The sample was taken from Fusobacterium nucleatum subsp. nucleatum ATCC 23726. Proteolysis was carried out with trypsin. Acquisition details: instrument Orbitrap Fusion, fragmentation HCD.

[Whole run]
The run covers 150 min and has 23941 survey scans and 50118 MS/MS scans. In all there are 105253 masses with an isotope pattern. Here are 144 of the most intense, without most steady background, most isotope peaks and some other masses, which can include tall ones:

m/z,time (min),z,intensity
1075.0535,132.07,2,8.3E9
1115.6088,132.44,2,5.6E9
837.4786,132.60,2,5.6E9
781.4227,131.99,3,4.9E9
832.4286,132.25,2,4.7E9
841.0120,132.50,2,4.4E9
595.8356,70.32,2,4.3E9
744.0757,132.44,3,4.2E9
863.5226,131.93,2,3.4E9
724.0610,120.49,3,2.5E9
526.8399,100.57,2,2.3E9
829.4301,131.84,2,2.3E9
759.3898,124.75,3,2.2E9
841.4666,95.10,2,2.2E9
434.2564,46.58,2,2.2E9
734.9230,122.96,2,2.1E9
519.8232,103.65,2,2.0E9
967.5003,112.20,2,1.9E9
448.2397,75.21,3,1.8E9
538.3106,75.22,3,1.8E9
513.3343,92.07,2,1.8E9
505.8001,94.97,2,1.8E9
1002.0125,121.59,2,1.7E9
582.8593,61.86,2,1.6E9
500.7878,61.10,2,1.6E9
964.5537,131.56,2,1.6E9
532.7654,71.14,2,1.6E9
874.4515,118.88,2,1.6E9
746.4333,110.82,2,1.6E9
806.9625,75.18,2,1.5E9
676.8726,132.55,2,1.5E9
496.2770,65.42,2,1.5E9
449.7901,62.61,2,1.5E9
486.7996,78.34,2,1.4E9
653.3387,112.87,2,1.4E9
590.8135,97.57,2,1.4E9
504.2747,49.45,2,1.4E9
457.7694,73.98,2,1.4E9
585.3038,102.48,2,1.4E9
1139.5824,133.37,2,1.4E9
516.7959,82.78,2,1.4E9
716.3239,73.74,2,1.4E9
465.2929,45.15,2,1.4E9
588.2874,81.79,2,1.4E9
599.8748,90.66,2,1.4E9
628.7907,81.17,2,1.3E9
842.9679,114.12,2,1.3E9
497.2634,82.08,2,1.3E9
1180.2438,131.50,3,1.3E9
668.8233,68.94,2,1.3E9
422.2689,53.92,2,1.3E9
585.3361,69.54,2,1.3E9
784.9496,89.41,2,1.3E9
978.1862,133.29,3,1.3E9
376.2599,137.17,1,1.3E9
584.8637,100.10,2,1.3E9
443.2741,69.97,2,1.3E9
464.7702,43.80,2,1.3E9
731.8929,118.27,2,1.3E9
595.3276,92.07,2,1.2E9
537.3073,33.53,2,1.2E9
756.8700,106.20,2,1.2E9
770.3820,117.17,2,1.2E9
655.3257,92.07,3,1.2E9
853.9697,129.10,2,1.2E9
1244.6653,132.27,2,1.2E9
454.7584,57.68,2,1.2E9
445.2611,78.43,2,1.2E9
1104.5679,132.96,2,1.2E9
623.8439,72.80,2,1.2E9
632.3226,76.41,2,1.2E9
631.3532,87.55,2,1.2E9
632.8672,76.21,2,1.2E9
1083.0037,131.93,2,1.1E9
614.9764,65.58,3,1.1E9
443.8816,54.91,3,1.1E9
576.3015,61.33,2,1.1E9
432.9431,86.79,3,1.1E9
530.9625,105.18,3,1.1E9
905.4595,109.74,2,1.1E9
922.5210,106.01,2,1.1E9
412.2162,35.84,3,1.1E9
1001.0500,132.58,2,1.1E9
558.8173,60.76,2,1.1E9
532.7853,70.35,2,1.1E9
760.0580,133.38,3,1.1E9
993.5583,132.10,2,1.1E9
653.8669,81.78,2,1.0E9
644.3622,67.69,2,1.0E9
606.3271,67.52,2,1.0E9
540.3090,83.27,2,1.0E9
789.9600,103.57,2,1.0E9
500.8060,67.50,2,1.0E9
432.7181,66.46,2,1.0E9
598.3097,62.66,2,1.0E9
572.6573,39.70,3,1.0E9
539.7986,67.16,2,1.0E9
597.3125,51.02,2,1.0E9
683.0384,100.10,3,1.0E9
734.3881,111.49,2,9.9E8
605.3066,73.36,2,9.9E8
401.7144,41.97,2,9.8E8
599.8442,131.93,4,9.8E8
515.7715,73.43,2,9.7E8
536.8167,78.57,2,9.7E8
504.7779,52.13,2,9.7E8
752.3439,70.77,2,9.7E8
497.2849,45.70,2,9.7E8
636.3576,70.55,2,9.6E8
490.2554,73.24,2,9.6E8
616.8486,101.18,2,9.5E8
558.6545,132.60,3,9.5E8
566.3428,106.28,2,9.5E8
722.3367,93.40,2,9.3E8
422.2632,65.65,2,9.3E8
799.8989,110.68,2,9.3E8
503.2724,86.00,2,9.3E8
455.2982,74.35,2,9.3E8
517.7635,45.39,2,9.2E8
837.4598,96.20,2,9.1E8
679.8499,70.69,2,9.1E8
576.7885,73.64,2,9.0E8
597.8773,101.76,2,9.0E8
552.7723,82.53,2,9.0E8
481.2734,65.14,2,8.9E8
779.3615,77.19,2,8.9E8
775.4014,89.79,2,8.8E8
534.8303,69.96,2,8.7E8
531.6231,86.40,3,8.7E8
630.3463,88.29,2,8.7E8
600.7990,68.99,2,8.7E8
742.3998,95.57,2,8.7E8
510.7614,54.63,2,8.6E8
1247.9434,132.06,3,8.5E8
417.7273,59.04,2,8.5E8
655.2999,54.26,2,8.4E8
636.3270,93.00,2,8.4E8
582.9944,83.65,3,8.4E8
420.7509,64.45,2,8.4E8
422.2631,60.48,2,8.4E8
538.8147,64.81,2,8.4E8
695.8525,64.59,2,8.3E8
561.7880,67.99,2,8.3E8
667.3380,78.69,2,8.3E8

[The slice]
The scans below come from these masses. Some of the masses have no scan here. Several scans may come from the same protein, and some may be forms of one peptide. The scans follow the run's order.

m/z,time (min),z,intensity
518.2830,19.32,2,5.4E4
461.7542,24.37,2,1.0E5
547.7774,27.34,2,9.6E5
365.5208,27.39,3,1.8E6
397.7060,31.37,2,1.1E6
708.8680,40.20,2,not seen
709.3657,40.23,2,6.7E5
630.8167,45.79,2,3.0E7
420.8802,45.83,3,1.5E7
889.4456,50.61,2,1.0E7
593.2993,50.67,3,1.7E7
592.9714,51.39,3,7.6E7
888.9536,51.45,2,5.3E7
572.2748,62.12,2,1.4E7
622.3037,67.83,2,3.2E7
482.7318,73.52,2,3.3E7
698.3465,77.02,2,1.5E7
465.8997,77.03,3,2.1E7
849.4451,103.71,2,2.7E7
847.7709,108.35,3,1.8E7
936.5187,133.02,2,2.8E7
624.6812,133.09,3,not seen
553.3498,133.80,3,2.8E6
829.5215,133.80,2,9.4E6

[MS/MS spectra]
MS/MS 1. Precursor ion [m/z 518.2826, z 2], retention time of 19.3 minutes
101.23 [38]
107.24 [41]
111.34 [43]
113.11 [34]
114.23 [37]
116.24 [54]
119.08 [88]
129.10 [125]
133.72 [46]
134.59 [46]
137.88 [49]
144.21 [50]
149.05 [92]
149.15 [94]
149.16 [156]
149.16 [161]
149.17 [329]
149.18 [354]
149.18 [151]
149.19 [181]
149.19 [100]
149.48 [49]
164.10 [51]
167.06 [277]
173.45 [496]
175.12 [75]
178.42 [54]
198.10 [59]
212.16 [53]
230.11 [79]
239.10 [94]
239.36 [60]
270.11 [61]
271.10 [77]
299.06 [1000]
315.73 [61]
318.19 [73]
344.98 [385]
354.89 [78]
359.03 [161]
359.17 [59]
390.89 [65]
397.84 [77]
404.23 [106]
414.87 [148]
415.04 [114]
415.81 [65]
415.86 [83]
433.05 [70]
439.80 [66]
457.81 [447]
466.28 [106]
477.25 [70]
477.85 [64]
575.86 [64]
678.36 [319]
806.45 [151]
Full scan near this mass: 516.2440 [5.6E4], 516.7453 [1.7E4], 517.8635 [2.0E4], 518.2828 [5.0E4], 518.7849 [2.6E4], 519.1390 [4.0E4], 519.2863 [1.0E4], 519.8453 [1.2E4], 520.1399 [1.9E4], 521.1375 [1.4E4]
Peptide call: TQKPDYKR
Match probability: 0.90
Next best: none close
From: Putative K(+)-stimulated pyrophosphate-energized sodium pump (hppA, Q8RHJ2)
Ion assignments:
678.36 y5
806.45 y6
466.28 y3
230.11 b2
175.12 y1

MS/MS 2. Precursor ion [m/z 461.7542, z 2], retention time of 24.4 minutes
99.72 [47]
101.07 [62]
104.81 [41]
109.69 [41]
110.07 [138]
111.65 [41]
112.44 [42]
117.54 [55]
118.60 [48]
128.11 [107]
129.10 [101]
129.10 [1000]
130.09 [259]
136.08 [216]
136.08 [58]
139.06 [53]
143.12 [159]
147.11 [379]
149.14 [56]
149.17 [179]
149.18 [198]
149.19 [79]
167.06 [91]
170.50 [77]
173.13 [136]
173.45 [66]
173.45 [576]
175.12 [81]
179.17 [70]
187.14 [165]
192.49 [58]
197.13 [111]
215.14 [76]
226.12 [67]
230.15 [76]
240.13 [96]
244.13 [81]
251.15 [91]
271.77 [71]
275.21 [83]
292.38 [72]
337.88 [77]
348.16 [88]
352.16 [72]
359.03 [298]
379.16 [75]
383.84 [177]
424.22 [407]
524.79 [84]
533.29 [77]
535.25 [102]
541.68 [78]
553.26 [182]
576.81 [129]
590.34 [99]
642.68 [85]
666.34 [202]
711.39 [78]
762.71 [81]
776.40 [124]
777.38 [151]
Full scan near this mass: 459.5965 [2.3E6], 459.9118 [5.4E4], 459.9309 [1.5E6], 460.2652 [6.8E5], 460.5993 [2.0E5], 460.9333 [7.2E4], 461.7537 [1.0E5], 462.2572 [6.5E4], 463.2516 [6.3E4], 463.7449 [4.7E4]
Peptide call: KQIEGGYK
Match probability: 0.85
Next best: none close
From: Putative K(+)-stimulated pyrophosphate-energized sodium pump (hppA, Q8RHJ2)
Ion assignments:
129.10 y1-H2O
424.22 y4
147.11 y1
130.09 y1-NH3
136.08 Y immonium
666.34 y6
553.26 y5
777.38 y7-NH3
776.40 b7
535.25 y5-H2O
240.13 b2-NH3
101.07 Q immonium

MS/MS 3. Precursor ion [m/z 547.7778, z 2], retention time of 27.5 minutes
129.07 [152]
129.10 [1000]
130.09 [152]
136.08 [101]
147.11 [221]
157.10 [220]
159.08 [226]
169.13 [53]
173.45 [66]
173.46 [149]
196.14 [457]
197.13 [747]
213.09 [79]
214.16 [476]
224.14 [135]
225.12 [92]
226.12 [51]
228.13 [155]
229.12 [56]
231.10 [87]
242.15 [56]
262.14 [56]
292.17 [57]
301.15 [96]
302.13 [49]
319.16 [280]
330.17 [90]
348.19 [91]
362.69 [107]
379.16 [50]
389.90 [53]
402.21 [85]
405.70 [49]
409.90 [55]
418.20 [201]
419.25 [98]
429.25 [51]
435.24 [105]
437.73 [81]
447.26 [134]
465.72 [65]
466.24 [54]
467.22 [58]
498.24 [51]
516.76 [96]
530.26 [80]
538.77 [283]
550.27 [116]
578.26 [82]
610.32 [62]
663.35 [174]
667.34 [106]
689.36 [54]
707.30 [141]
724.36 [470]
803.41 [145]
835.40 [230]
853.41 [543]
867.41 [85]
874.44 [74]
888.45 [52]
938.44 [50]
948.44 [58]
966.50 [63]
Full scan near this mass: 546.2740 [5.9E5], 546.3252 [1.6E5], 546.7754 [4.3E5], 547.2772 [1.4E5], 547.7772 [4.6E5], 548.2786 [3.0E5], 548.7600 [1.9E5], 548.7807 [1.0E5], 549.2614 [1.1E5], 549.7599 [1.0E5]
Peptide call: QIEGGYKGDK
Match probability: 0.99
Next best: none close
From: Putative K(+)-stimulated pyrophosphate-energized sodium pump (hppA, Q8RHJ2)
Ion assignments:
129.10 y1-H2O
853.41 y8
214.16 a2
724.36 y7
538.77 prec-H2O²⁺
319.16 y3
835.40 y8-H2O
147.11 y1
418.20 y8-H2O²⁺
130.09 y1-NH3
224.14 b2-H2O
447.26 y4
362.69 y7²⁺
667.34 y6
136.08 Y immonium
301.15 y3-H2O
225.12 b2-NH3
465.72 b9-H2O²⁺
966.50 y9
610.32 y5
948.44 b9
467.22 b5-H2O
292.17 YK internal
242.15 b2
262.14 y2
429.25 y4-H2O
302.13 y3-NH3
Looks chimeric with: TGAGM(+15.99)LDC(+57.02)KK/2 at m/z 548.76, with b2 159.08, y3 435.24, y4 550.27, y5 663.35, y7 867.41, y8 938.44

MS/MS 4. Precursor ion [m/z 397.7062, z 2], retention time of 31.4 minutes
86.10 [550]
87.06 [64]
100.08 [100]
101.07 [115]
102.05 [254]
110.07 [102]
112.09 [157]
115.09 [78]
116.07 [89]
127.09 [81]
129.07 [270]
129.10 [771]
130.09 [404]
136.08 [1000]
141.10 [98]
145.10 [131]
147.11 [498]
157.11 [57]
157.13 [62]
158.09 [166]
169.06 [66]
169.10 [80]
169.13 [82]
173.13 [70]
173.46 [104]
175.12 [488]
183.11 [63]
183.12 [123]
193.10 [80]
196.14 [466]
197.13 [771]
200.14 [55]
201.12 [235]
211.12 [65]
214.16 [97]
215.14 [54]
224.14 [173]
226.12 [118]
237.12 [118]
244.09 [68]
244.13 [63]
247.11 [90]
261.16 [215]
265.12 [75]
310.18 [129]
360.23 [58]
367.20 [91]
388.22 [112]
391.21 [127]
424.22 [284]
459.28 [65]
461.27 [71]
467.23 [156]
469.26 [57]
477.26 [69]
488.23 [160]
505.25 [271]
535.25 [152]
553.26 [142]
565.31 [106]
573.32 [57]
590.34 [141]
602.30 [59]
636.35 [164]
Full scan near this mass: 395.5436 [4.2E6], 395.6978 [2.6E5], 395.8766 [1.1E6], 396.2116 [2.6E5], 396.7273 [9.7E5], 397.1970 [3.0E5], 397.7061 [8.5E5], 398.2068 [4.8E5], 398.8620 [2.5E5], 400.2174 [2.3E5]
Compared with scan 2, the neutral mass is about 128.10 Da lighter. The peaks in common include scan 2's y1, y4 and y5.
Peptide call: QIEGGYK
Match probability: 0.98
Next best: none close
From: Putative K(+)-stimulated pyrophosphate-energized sodium pump (hppA, Q8RHJ2)
Ion assignments:
136.08 Y immonium
129.10 y1-H2O
86.10 L/I immonium
147.11 y1
130.09 y1-NH3
424.22 y4
102.05 E immonium
224.14 b2-H2O
467.23 b5-H2O
535.25 y5-H2O
553.26 y5
310.18 y2
101.07 a1
214.16 a2
367.20 y3
244.09 EGG internal

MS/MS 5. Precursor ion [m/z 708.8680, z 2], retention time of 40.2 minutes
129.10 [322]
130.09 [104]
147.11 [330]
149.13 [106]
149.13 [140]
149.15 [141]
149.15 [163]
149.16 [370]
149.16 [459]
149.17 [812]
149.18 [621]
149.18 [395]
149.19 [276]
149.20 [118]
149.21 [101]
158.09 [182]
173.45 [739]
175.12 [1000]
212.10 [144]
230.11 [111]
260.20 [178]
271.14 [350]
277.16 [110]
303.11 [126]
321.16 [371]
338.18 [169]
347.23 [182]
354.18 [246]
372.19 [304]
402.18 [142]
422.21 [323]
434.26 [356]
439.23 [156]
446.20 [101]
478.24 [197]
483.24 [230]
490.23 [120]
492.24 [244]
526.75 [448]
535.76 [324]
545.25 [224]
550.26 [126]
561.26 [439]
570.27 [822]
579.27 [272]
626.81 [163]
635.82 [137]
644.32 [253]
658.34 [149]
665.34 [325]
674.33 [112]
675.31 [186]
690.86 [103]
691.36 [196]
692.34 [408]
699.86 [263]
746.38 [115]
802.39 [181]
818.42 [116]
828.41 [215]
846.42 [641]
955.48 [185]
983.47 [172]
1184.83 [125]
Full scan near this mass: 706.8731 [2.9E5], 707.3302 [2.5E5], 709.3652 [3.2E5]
Peptide call: RC(+57.02)VEISTHSSLK
Match probability: 0.99
Next best: none close
From: Putative K(+)-stimulated pyrophosphate-energized sodium pump (hppA, Q8RHJ2)
Ion assignments:
570.27 b10-H2O²⁺
846.42 b7
526.75 b9-H2O²⁺
434.26 y4
147.11 y1
535.76 b9²⁺
129.10 y1-H2O
579.27 b10²⁺
699.86 prec-H2O²⁺
492.24 b8²⁺
483.24 b8-H2O²⁺
545.25 b4
828.41 b7-H2O
955.48 a8
347.23 y3
260.20 y2
983.47 b8
626.81 b11-H2O²⁺
439.23 ISTH internal
658.34 b5
635.82 b11²⁺
818.42 a7
130.09 y1-NH3

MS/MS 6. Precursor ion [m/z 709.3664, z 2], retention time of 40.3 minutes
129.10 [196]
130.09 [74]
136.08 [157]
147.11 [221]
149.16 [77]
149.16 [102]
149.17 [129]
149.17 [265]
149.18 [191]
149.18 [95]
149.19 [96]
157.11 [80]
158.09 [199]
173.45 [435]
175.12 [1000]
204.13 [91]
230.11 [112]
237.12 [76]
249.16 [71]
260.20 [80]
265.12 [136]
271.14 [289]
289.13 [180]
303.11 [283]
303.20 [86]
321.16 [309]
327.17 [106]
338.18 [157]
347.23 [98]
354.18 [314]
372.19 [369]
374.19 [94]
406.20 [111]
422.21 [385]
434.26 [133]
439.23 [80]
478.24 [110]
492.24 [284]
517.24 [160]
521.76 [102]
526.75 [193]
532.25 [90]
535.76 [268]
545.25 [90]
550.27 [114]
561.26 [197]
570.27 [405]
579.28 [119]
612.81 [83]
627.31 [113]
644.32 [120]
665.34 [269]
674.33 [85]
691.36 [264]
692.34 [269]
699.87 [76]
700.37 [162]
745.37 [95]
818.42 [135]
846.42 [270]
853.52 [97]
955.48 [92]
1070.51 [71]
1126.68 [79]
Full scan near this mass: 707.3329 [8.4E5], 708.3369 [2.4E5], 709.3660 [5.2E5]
Peptide call: RC(+57.02)VEISTHSSLK with an M+1 precursor
Match probability: 0.99
Next best: none close
From: Putative K(+)-stimulated pyrophosphate-energized sodium pump (hppA, Q8RHJ2)
Ion assignments:
570.27 b10-H2O²⁺
492.24 b8²⁺
846.42 b7
535.76 b9²⁺
147.11 y1
129.10 y1-H2O
526.75 b9-H2O²⁺
818.42 a7
434.26 y4
579.28 b10²⁺
347.23 y3
745.37 b6
545.25 b4
260.20 y2
439.23 ISTH internal
130.09 y1-NH3
1070.51 b9

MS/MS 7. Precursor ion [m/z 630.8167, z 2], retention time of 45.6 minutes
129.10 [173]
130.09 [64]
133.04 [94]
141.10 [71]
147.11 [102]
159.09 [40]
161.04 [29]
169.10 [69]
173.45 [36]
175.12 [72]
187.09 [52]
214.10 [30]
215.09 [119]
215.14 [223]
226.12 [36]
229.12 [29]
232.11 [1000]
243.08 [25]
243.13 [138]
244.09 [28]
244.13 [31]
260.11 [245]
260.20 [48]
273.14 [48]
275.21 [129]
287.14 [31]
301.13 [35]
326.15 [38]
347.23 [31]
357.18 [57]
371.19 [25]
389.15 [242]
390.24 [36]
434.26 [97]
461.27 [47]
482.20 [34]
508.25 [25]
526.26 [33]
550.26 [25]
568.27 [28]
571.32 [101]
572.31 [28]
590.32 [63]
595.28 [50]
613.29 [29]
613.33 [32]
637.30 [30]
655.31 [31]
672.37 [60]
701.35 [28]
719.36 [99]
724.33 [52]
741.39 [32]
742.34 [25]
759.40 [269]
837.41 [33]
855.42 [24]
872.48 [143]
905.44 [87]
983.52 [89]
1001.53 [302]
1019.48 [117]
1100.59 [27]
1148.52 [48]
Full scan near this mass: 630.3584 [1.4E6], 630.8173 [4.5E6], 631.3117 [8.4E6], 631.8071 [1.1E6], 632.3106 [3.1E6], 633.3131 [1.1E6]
Compared with scan 5, this peptide measures about 156.10 Da lighter. The peaks in common include scan 5's y1, y2, y3 and y4. Moved by the same mass: that scan's b4 to 389.15 (b3 here).
Peptide call: C(+57.02)VEISTHSSLK
Match probability: 0.99
Next best: none close
From: Putative K(+)-stimulated pyrophosphate-energized sodium pump (hppA, Q8RHJ2)
Ion assignments:
232.11 a2
1001.53 y9
759.40 y7
260.11 b2
389.15 b3
129.10 y1-H2O
872.48 y8
147.11 y1
571.32 y5
434.26 y4
133.04 a1
983.52 y9-H2O
130.09 y1-NH3
672.37 y6
260.20 y2
326.15 STH internal
741.39 y7-H2O
347.23 y3
229.12 VE internal
1100.59 y10
Looks chimeric with: IENWEEADKK/2 at m/z 631.31, with b2 243.13, y2 275.21, b3 357.18, y3 390.24, y4 461.27, y5 590.32, y6 719.36, y7 905.44, y8 1019.48, y9 1148.52

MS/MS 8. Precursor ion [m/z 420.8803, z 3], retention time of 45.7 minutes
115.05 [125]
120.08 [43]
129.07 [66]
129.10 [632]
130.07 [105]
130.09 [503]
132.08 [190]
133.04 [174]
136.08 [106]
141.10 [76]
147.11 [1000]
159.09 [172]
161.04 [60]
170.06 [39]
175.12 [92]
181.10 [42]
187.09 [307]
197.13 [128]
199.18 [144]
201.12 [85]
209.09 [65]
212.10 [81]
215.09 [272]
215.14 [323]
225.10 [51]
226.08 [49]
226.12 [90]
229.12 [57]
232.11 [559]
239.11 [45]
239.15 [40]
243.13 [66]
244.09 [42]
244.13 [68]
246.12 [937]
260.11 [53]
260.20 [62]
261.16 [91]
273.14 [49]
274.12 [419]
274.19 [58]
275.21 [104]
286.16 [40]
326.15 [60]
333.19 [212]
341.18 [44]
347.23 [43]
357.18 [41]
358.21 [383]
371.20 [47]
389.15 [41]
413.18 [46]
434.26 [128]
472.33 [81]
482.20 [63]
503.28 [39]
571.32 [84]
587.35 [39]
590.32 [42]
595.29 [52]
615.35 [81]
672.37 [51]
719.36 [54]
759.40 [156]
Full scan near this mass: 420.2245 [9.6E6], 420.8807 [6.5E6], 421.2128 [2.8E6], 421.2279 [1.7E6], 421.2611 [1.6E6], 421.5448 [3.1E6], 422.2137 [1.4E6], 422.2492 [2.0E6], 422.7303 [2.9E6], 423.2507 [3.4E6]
Same neutral mass as scan 7, in a different charge state and at about the same time. Shared peaks include scan 7's b3, y1, y2, y3, y4, y5, y6 and y7.
Peptide call: C(+57.02)VEISTHSSLK
Match probability: 0.99
Next best: none close
From: Putative K(+)-stimulated pyrophosphate-energized sodium pump (hppA, Q8RHJ2)
Ion assignments:
147.11 y1
129.10 y1-H2O
232.11 a2
130.09 y1-NH3
133.04 a1
759.40 y7
434.26 y4
571.32 y5
260.20 y2
326.15 STH internal
260.11 b2
672.37 y6
413.18 STHS internal
347.23 y3
389.15 b3
286.16 y5²⁺

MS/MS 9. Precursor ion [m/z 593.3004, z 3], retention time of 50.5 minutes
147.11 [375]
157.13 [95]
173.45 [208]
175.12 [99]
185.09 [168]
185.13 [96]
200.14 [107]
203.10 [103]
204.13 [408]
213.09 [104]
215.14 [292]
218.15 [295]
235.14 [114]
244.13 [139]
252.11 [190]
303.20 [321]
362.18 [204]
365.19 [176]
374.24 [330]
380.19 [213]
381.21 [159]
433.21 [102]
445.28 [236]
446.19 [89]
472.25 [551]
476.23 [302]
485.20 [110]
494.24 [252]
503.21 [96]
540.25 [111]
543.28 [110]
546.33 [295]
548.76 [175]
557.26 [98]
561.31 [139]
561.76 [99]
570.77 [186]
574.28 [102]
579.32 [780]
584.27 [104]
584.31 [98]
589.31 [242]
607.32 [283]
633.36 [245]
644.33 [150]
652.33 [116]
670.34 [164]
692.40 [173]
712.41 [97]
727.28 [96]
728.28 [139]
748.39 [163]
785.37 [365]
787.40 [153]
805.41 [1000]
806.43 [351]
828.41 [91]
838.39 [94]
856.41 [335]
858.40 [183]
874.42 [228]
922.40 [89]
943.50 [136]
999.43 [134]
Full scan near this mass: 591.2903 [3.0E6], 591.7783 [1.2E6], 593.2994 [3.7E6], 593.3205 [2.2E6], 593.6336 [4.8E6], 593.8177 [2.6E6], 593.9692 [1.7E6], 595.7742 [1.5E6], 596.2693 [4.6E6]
Peptide call: ETTDKLDAVGN(+0.98)STAAVGK
Match probability: 0.99
Next best: none close
From: Putative K(+)-stimulated pyrophosphate-energized sodium pump (hppA, Q8RHJ2)
Ion assignments:
805.41 y9
204.13 y2
147.11 y1
785.37 b7-H2O
856.41 b8-H2O
374.24 y4
303.20 y3
546.33 y6
633.36 y7
445.28 y5
874.42 b8
670.34 b6-H2O
748.39 y8
787.40 y9-H2O
244.13 TAA internal
213.09 b2-H2O
203.10 a2
557.26 b5-H2O

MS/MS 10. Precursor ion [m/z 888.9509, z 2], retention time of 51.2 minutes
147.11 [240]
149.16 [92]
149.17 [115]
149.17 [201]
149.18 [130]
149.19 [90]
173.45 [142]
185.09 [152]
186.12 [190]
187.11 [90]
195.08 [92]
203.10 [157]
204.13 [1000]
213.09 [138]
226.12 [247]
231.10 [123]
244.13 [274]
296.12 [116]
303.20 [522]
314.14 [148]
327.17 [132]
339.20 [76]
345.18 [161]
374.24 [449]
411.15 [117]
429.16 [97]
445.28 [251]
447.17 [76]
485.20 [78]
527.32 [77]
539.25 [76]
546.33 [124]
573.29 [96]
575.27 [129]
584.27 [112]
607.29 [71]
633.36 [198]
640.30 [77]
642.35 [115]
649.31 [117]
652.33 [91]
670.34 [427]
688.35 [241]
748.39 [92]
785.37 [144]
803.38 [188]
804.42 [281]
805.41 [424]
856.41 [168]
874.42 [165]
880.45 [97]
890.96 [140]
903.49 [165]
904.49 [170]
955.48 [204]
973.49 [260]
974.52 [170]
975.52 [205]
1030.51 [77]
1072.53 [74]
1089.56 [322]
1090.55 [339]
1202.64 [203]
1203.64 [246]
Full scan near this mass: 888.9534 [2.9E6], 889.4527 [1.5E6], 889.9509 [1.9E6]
Against scan 9, the neutral mass is about 0.99 Da lighter. The peaks in common include that scan's b8, y1, y2, y3, y4, y5, y6 and y7. Moved by the same mass: scan 9's y9 to 804.42.
Peptide call: ETTDKLDAVGNSTAAVGK
Match probability: 0.99
Next best: none close
From: Putative K(+)-stimulated pyrophosphate-energized sodium pump (hppA, Q8RHJ2)
Ion assignments:
204.13 y2
303.20 y3
374.24 y4
670.34 b6-H2O
1090.55 y12+i
1089.56 y12
804.42 y9
244.13 DK internal
973.49 b9
445.28 y5
1203.64 y13+i
688.35 b6
147.11 y1
955.48 b9-H2O
1202.64 y13
633.36 y7
186.12 y2-H2O
803.38 b7
904.49 y10+i
856.41 b8-H2O
874.42 b8
903.49 y10
345.18 TDK internal
203.10 a2
314.14 b3-H2O
785.37 b7-H2O
213.09 b2-H2O
327.17 TDK-H2O internal
575.27 b5
546.33 y6
231.10 b2
429.16 b4-H2O
187.11 y2-NH3
1030.51 b10
447.17 b4
1072.53 y12-NH3
607.29 b12-H2O²⁺

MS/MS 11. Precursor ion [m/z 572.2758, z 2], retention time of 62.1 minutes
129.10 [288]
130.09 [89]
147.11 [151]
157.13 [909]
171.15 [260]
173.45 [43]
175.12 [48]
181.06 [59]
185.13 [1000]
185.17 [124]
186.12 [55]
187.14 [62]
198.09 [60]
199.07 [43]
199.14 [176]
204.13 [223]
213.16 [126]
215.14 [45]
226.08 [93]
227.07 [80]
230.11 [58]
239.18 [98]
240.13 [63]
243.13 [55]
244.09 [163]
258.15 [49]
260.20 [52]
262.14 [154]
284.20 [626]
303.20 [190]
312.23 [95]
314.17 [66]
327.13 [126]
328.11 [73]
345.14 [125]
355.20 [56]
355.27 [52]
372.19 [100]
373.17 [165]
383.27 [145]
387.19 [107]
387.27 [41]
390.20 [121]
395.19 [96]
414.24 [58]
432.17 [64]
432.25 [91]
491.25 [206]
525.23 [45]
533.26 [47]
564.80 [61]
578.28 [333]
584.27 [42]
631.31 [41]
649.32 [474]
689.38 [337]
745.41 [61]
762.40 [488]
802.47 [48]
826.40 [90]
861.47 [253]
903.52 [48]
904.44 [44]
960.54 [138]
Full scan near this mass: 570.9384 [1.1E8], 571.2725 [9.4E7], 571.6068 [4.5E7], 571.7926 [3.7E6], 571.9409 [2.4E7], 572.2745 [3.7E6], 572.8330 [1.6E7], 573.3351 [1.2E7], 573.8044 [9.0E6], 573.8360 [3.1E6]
Peptide call: no confident match
Part of the spectrum fits: AIVVLASTQDK/2 at m/z 572.83, with y1 147.11, b2 185.13, y2 262.14, b3 284.20, b4 383.27, y3 390.20, y4 491.25, y5 578.28, y6 649.32, y7 762.40, y8 861.47, y9 960.54

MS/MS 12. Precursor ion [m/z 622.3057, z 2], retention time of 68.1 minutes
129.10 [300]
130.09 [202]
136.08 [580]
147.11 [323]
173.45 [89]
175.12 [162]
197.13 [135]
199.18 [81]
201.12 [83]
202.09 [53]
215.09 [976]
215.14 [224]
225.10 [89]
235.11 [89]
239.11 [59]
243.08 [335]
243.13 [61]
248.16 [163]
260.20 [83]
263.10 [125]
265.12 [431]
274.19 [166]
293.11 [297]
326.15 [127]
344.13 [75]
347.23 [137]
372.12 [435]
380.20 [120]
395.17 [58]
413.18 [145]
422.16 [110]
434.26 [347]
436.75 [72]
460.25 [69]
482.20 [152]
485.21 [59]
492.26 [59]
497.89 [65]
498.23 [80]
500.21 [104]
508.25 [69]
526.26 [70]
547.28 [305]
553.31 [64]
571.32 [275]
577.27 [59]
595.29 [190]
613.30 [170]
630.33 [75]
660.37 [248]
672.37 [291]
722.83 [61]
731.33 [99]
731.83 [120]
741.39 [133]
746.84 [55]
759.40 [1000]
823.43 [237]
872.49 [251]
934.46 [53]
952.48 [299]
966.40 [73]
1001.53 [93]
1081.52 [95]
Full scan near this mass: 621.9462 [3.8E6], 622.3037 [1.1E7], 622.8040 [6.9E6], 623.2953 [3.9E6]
Relative to scan 7, this peptide measures about 17.02 Da lighter. The peaks in common include that scan's y2, y3, y4, y5, y6, y7, y8 and y9. Moved by the same mass: scan 7's b2 to 243.08, b3 to 372.12.
Peptide call: C(+39.99)VEISTHSSLK
Match probability: 0.75
Next best: none close
From: Putative K(+)-stimulated pyrophosphate-energized sodium pump (hppA, Q8RHJ2), if the peptide is right
Ion assignments:
759.40 y7
215.09 a2
372.12 b3
434.26 y4
243.08 b2
147.11 y1
129.10 y1-H2O
672.37 y6
571.32 y5
872.49 y8
215.14 EI-CO internal
130.09 y1-NH3
613.30 prec-H2O²⁺
413.18 STHS internal
347.23 y3
741.39 y7-H2O
326.15 STH internal
380.20 y7²⁺
1001.53 y9
225.10 HS internal
201.12 IS internal
260.20 y2
344.13 a3
966.40 b9-H2O
436.75 y8²⁺
553.31 y5-H2O
243.13 EI internal
239.11 TH internal
492.26 y9-H2O²⁺
485.21 b4

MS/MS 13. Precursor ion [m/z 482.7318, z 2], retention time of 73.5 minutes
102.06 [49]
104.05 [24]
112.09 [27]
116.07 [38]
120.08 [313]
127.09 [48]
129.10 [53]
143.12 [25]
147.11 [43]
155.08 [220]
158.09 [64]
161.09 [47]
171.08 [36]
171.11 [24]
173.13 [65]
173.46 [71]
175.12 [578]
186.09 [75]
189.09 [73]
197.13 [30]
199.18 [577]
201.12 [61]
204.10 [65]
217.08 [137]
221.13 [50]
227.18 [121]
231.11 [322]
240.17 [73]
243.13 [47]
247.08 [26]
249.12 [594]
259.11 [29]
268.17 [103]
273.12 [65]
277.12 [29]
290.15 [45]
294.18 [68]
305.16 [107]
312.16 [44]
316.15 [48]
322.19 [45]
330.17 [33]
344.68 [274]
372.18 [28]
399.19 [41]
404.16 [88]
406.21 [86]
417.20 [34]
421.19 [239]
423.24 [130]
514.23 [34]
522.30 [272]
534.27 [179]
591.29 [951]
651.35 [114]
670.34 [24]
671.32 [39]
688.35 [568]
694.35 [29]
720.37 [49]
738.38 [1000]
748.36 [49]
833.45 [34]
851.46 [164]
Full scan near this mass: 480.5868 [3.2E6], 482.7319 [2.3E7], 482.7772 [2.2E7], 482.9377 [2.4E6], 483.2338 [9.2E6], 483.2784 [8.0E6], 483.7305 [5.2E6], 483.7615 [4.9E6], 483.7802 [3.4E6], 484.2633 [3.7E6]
Peptide call: EFPGIMDR
Match probability: 0.99
Next best: none close
From: Putative K(+)-stimulated pyrophosphate-energized sodium pump (hppA, Q8RHJ2)
Ion assignments:
591.29 y5
249.12 a2
175.12 y1
688.35 y6
120.08 F immonium
344.68 y6²⁺
421.19 y3
155.08 PG internal
534.27 y4
268.17 PGI internal
404.16 y3-NH3
273.12 y2-NH3
158.09 y1-NH3
102.06 a1
127.09 PG-CO internal
290.15 y2
671.32 y6-NH3
514.23 PGIMD internal
277.12 b2
259.11 b2-H2O
112.09 R-NH3 immonium
247.08 MD internal
143.12 GI-CO internal
104.05 M immonium
670.34 y6-H2O
171.11 GI internal
Looks chimeric with: LLSEVTFR/2 at m/z 482.78, with b2 227.18, y2 322.19, y3 423.24, y4 522.30, y5 651.35, y6 738.38, y7 851.46

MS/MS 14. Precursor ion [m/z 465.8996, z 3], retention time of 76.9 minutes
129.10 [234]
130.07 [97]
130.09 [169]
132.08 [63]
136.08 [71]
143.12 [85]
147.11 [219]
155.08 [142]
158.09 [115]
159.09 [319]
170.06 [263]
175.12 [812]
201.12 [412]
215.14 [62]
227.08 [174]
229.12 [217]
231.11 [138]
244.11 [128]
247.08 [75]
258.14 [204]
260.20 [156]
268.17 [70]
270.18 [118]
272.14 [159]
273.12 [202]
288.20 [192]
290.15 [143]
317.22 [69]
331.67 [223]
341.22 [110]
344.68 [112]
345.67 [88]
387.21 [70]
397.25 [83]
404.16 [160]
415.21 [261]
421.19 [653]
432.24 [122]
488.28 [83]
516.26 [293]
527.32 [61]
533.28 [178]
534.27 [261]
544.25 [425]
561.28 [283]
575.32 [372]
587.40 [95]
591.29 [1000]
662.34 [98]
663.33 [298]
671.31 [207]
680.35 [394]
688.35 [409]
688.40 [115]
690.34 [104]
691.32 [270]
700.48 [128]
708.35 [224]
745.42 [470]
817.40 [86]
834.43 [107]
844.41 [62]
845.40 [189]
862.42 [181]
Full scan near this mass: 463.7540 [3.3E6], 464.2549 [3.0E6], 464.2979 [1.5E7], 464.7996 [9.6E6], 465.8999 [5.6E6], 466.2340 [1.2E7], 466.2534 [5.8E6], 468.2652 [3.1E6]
Against scan 13, the neutral mass is about 431.23 Da heavier. Shared peaks include scan 13's y1, y2, y3, y4, y5, y6 and y6²⁺. Moved by the same mass: that scan's b2 to 708.35 (b5 here).
Peptide call: QFREFPGIMDR
Match probability: 0.99
Next best: none close
From: Putative K(+)-stimulated pyrophosphate-energized sodium pump (hppA, Q8RHJ2)
Ion assignments:
591.29 y5
175.12 y1
421.19 y3
544.25 b4-NH3
688.35 y6
680.35 a5
516.26 y4-H2O
561.28 b4
691.32 b5-NH3
415.21 b3-NH3
534.27 y4
708.35 b5
273.12 y2-NH3
845.40 b7-NH3
862.42 b7
533.28 a4
404.16 y3-NH3
272.14 y2-H2O
290.15 y2
155.08 PG internal
432.24 b3
158.09 y1-NH3
344.68 y6²⁺
834.43 a7
690.34 b5-H2O
345.67 b5-H2O²⁺
817.40 y7-H2O
247.08 MD internal
268.17 PGI internal
844.41 b7-H2O

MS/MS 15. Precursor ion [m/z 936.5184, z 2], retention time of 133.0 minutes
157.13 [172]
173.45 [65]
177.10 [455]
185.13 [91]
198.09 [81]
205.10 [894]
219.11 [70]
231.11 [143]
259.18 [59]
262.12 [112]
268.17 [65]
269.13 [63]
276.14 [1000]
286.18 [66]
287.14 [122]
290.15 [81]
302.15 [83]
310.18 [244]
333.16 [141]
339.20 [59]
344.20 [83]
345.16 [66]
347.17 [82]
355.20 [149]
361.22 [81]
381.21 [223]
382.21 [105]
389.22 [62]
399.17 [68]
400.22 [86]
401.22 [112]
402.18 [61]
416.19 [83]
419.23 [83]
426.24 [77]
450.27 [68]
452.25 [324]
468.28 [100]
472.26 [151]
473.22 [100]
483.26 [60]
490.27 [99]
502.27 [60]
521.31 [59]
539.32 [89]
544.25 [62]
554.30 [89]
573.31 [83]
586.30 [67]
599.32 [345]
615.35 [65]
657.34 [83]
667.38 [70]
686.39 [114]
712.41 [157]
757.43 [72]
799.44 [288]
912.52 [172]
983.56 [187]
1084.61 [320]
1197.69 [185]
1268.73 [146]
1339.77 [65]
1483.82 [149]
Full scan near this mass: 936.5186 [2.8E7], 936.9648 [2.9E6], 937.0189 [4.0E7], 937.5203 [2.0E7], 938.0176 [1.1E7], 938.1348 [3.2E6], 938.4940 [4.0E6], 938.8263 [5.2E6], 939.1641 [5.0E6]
Peptide call: GFAIGSAALTALSLFAAYK
Match probability: 0.99
Next best: none close
From: Putative K(+)-stimulated pyrophosphate-energized sodium pump (hppA, Q8RHJ2)
Ion assignments:
276.14 b3
205.10 b2
177.10 a2
599.32 y5
452.25 y4
1084.61 y10
799.44 y7
310.18 y2
381.21 y3
983.56 y9
1197.69 y11
912.52 y8
157.13 AI-CO internal
712.41 y6
1483.82 y15
1268.73 y12
287.14 GSAA internal
185.13 AI internal
657.34 b8-H2O
419.23 SLFA internal
361.22 a4
290.15 FAA internal
219.11 FA internal
586.30 b7-H2O
286.18 ALT internal
1339.77 y13
268.17 ALT-H2O internal
389.22 b4

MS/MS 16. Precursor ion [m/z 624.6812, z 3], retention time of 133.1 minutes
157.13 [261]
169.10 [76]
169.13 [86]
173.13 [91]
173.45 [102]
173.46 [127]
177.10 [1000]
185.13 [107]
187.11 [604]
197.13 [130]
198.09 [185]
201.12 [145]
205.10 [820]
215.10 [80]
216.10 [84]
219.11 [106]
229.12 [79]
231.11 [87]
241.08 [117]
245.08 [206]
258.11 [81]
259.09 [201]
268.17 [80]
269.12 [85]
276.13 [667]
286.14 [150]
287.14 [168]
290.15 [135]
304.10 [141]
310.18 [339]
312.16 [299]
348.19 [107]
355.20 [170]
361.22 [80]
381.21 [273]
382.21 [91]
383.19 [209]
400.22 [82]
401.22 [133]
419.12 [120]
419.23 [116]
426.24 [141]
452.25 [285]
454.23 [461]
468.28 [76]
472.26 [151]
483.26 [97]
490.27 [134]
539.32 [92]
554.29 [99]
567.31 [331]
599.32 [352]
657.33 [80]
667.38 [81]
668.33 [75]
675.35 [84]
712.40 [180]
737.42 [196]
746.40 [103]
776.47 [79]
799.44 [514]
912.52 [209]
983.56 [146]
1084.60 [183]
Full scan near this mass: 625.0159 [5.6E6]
The same neutral mass as scan 15, in a different charge state and at about the same time. The peaks in common include scan 15's y3, y4, y5, y6, y7, y8, y9 and y10.
Peptide call: GFAIGSAALTALSLFAAYK
Match probability: 0.99
Next best: none close
From: Putative K(+)-stimulated pyrophosphate-energized sodium pump (hppA, Q8RHJ2)
Ion assignments:
177.10 a2
205.10 b2
276.13 b3
799.44 y7
599.32 y5
310.18 y2
452.25 y4
381.21 y3
157.13 AI-CO internal
912.52 y8
198.09 GSA-H2O internal
1084.60 y10
712.40 y6
287.14 GSAA internal
983.56 y9
201.12 LS internal
290.15 FAA internal
419.23 SLFA internal
348.19 y6-NH3²⁺
185.13 AI internal
219.11 FA internal
173.13 LS-CO internal
675.35 b8
216.10 GSA internal
400.22 y7²⁺
657.33 b8-H2O

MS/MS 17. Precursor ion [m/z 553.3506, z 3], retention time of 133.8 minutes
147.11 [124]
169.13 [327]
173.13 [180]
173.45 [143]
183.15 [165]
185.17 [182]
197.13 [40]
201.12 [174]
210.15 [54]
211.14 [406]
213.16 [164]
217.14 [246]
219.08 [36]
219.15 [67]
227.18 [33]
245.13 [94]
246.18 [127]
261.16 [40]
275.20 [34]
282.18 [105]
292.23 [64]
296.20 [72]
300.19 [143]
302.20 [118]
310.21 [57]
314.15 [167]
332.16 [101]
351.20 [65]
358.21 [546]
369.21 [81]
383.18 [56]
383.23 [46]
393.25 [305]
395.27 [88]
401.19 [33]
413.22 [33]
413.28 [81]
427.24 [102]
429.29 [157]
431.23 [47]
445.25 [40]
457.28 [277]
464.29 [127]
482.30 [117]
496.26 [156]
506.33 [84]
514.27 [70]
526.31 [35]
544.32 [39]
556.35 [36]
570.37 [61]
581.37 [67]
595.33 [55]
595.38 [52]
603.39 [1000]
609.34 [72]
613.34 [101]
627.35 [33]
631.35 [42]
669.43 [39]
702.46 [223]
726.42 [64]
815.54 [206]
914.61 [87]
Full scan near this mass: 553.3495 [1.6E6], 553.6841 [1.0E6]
Peptide call: LMSIVSLVLVPLFVK
Match probability: 0.99
Next best: none close
From: Putative K(+)-stimulated pyrophosphate-energized sodium pump (hppA, Q8RHJ2)
Ion assignments:
603.39 y5
358.21 PLF internal
211.14 PL internal
393.25 y3
457.28 VPLF internal
217.14 a2
702.46 y6
815.54 y7
185.17 IV-CO internal
173.13 SI-CO internal
201.12 SI internal
314.15 b3-H2O
183.15 PL-CO internal
213.16 IV internal
300.19 SIV internal
246.18 y2
147.11 y1
302.20 y5²⁺
282.18 SIV-H2O internal
427.24 b4-H2O
613.34 b6-H2O
332.16 b3
245.13 b2
914.61 y8
506.33 y4
413.28 IVSL internal
726.42 b7-H2O
310.21 LVP internal
431.23 MSIV internal
631.35 b6
445.25 b4
197.13 y3²⁺
261.16 LF internal
544.32 b5
219.08 MS internal
526.31 b5-H2O

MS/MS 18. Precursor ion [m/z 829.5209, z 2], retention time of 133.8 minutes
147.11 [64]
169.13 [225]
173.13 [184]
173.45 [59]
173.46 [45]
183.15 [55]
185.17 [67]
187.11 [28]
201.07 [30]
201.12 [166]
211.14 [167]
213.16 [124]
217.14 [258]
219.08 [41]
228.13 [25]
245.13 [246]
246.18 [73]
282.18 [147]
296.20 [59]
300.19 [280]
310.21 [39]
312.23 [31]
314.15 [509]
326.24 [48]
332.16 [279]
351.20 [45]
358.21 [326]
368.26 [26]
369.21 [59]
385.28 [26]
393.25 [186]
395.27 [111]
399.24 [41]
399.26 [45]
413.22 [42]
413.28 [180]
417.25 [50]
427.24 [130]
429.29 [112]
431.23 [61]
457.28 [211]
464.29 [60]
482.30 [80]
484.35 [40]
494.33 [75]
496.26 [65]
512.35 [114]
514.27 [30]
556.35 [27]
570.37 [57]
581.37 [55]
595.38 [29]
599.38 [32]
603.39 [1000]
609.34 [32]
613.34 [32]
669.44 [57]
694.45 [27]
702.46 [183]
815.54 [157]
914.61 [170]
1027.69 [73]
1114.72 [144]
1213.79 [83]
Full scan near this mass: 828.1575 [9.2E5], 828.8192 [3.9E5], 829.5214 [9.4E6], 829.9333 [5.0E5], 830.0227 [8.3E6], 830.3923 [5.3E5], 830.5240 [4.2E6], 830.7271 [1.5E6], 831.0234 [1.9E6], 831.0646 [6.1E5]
The same neutral mass as scan 17, at another charge and at about the same time. The peaks in common include scan 17's b3, y1, y2, y3, y5, y6, y7 and y8.
Peptide call: LMSIVSLVLVPLFVK
Match probability: 0.99
Next best: none close
From: Putative K(+)-stimulated pyrophosphate-energized sodium pump (hppA, Q8RHJ2)
Ion assignments:
603.39 y5
314.15 b3-H2O
358.21 PLF internal
300.19 SIV internal
332.16 b3
217.14 a2
245.13 b2
457.28 VPLF internal
393.25 y3
173.13 SI-CO internal
702.46 y6
413.28 IVSL internal
914.61 y8
211.14 PL internal
201.12 SI internal
815.54 y7
282.18 SIV-H2O internal
1114.72 y10
427.24 b4-H2O
213.16 IV internal
1213.79 y11
246.18 y2
1027.69 y9
185.17 IV-CO internal
147.11 y1
431.23 MSIV internal
183.15 PL-CO internal
326.24 LVL internal
399.26 VSLV internal
219.08 MS internal
310.21 LVP internal
613.34 b6-H2O
312.23 VLV internal
201.07 MS-H2O internal
187.11 VS internal

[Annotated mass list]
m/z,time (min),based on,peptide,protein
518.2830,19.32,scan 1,TQKPDYKR,hppA
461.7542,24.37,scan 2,KQIEGGYK,hppA
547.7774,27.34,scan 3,QIEGGYKGDK,hppA
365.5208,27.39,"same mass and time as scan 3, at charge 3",QIEGGYKGDK,hppA
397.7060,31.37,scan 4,QIEGGYK,hppA
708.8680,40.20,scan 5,RC(+57.02)VEISTHSSLK,hppA
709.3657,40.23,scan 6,RC(+57.02)VEISTHSSLK with an M+1 precursor,hppA
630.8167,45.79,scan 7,C(+57.02)VEISTHSSLK,hppA
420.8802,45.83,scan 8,C(+57.02)VEISTHSSLK,hppA
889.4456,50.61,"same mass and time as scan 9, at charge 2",ETTDKLDAVGN(+0.98)STAAVGK,hppA
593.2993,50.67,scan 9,ETTDKLDAVGN(+0.98)STAAVGK,hppA
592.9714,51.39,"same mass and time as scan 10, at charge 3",ETTDKLDAVGNSTAAVGK,hppA
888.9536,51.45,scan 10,ETTDKLDAVGNSTAAVGK,hppA
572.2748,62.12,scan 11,unlabelled,-
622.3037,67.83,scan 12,C(+39.99)VEISTHSSLK (uncertain),"hppA, if the peptide is right"
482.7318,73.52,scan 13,EFPGIMDR,hppA
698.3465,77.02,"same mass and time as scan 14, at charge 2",QFREFPGIMDR,hppA
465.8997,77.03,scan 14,QFREFPGIMDR,hppA
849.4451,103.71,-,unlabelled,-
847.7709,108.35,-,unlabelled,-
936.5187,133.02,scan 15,GFAIGSAALTALSLFAAYK,hppA
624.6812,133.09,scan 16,GFAIGSAALTALSLFAAYK,hppA
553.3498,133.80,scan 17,LMSIVSLVLVPLFVK,hppA
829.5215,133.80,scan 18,LMSIVSLVLVPLFVK,hppA

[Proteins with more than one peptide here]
- Scans 1, 2, 3, 4, 5, 6, 7, 8, 9, 10, 13, 14, 15, 16, 17 and 18: 11 peptides of Putative K(+)-stimulated pyrophosphate-energized sodium pump (hppA, Q8RHJ2). These scans cover residues 437-473, 529-558, 612-622 and 655-669 of its 671 residues. Scan 12 may belong here too.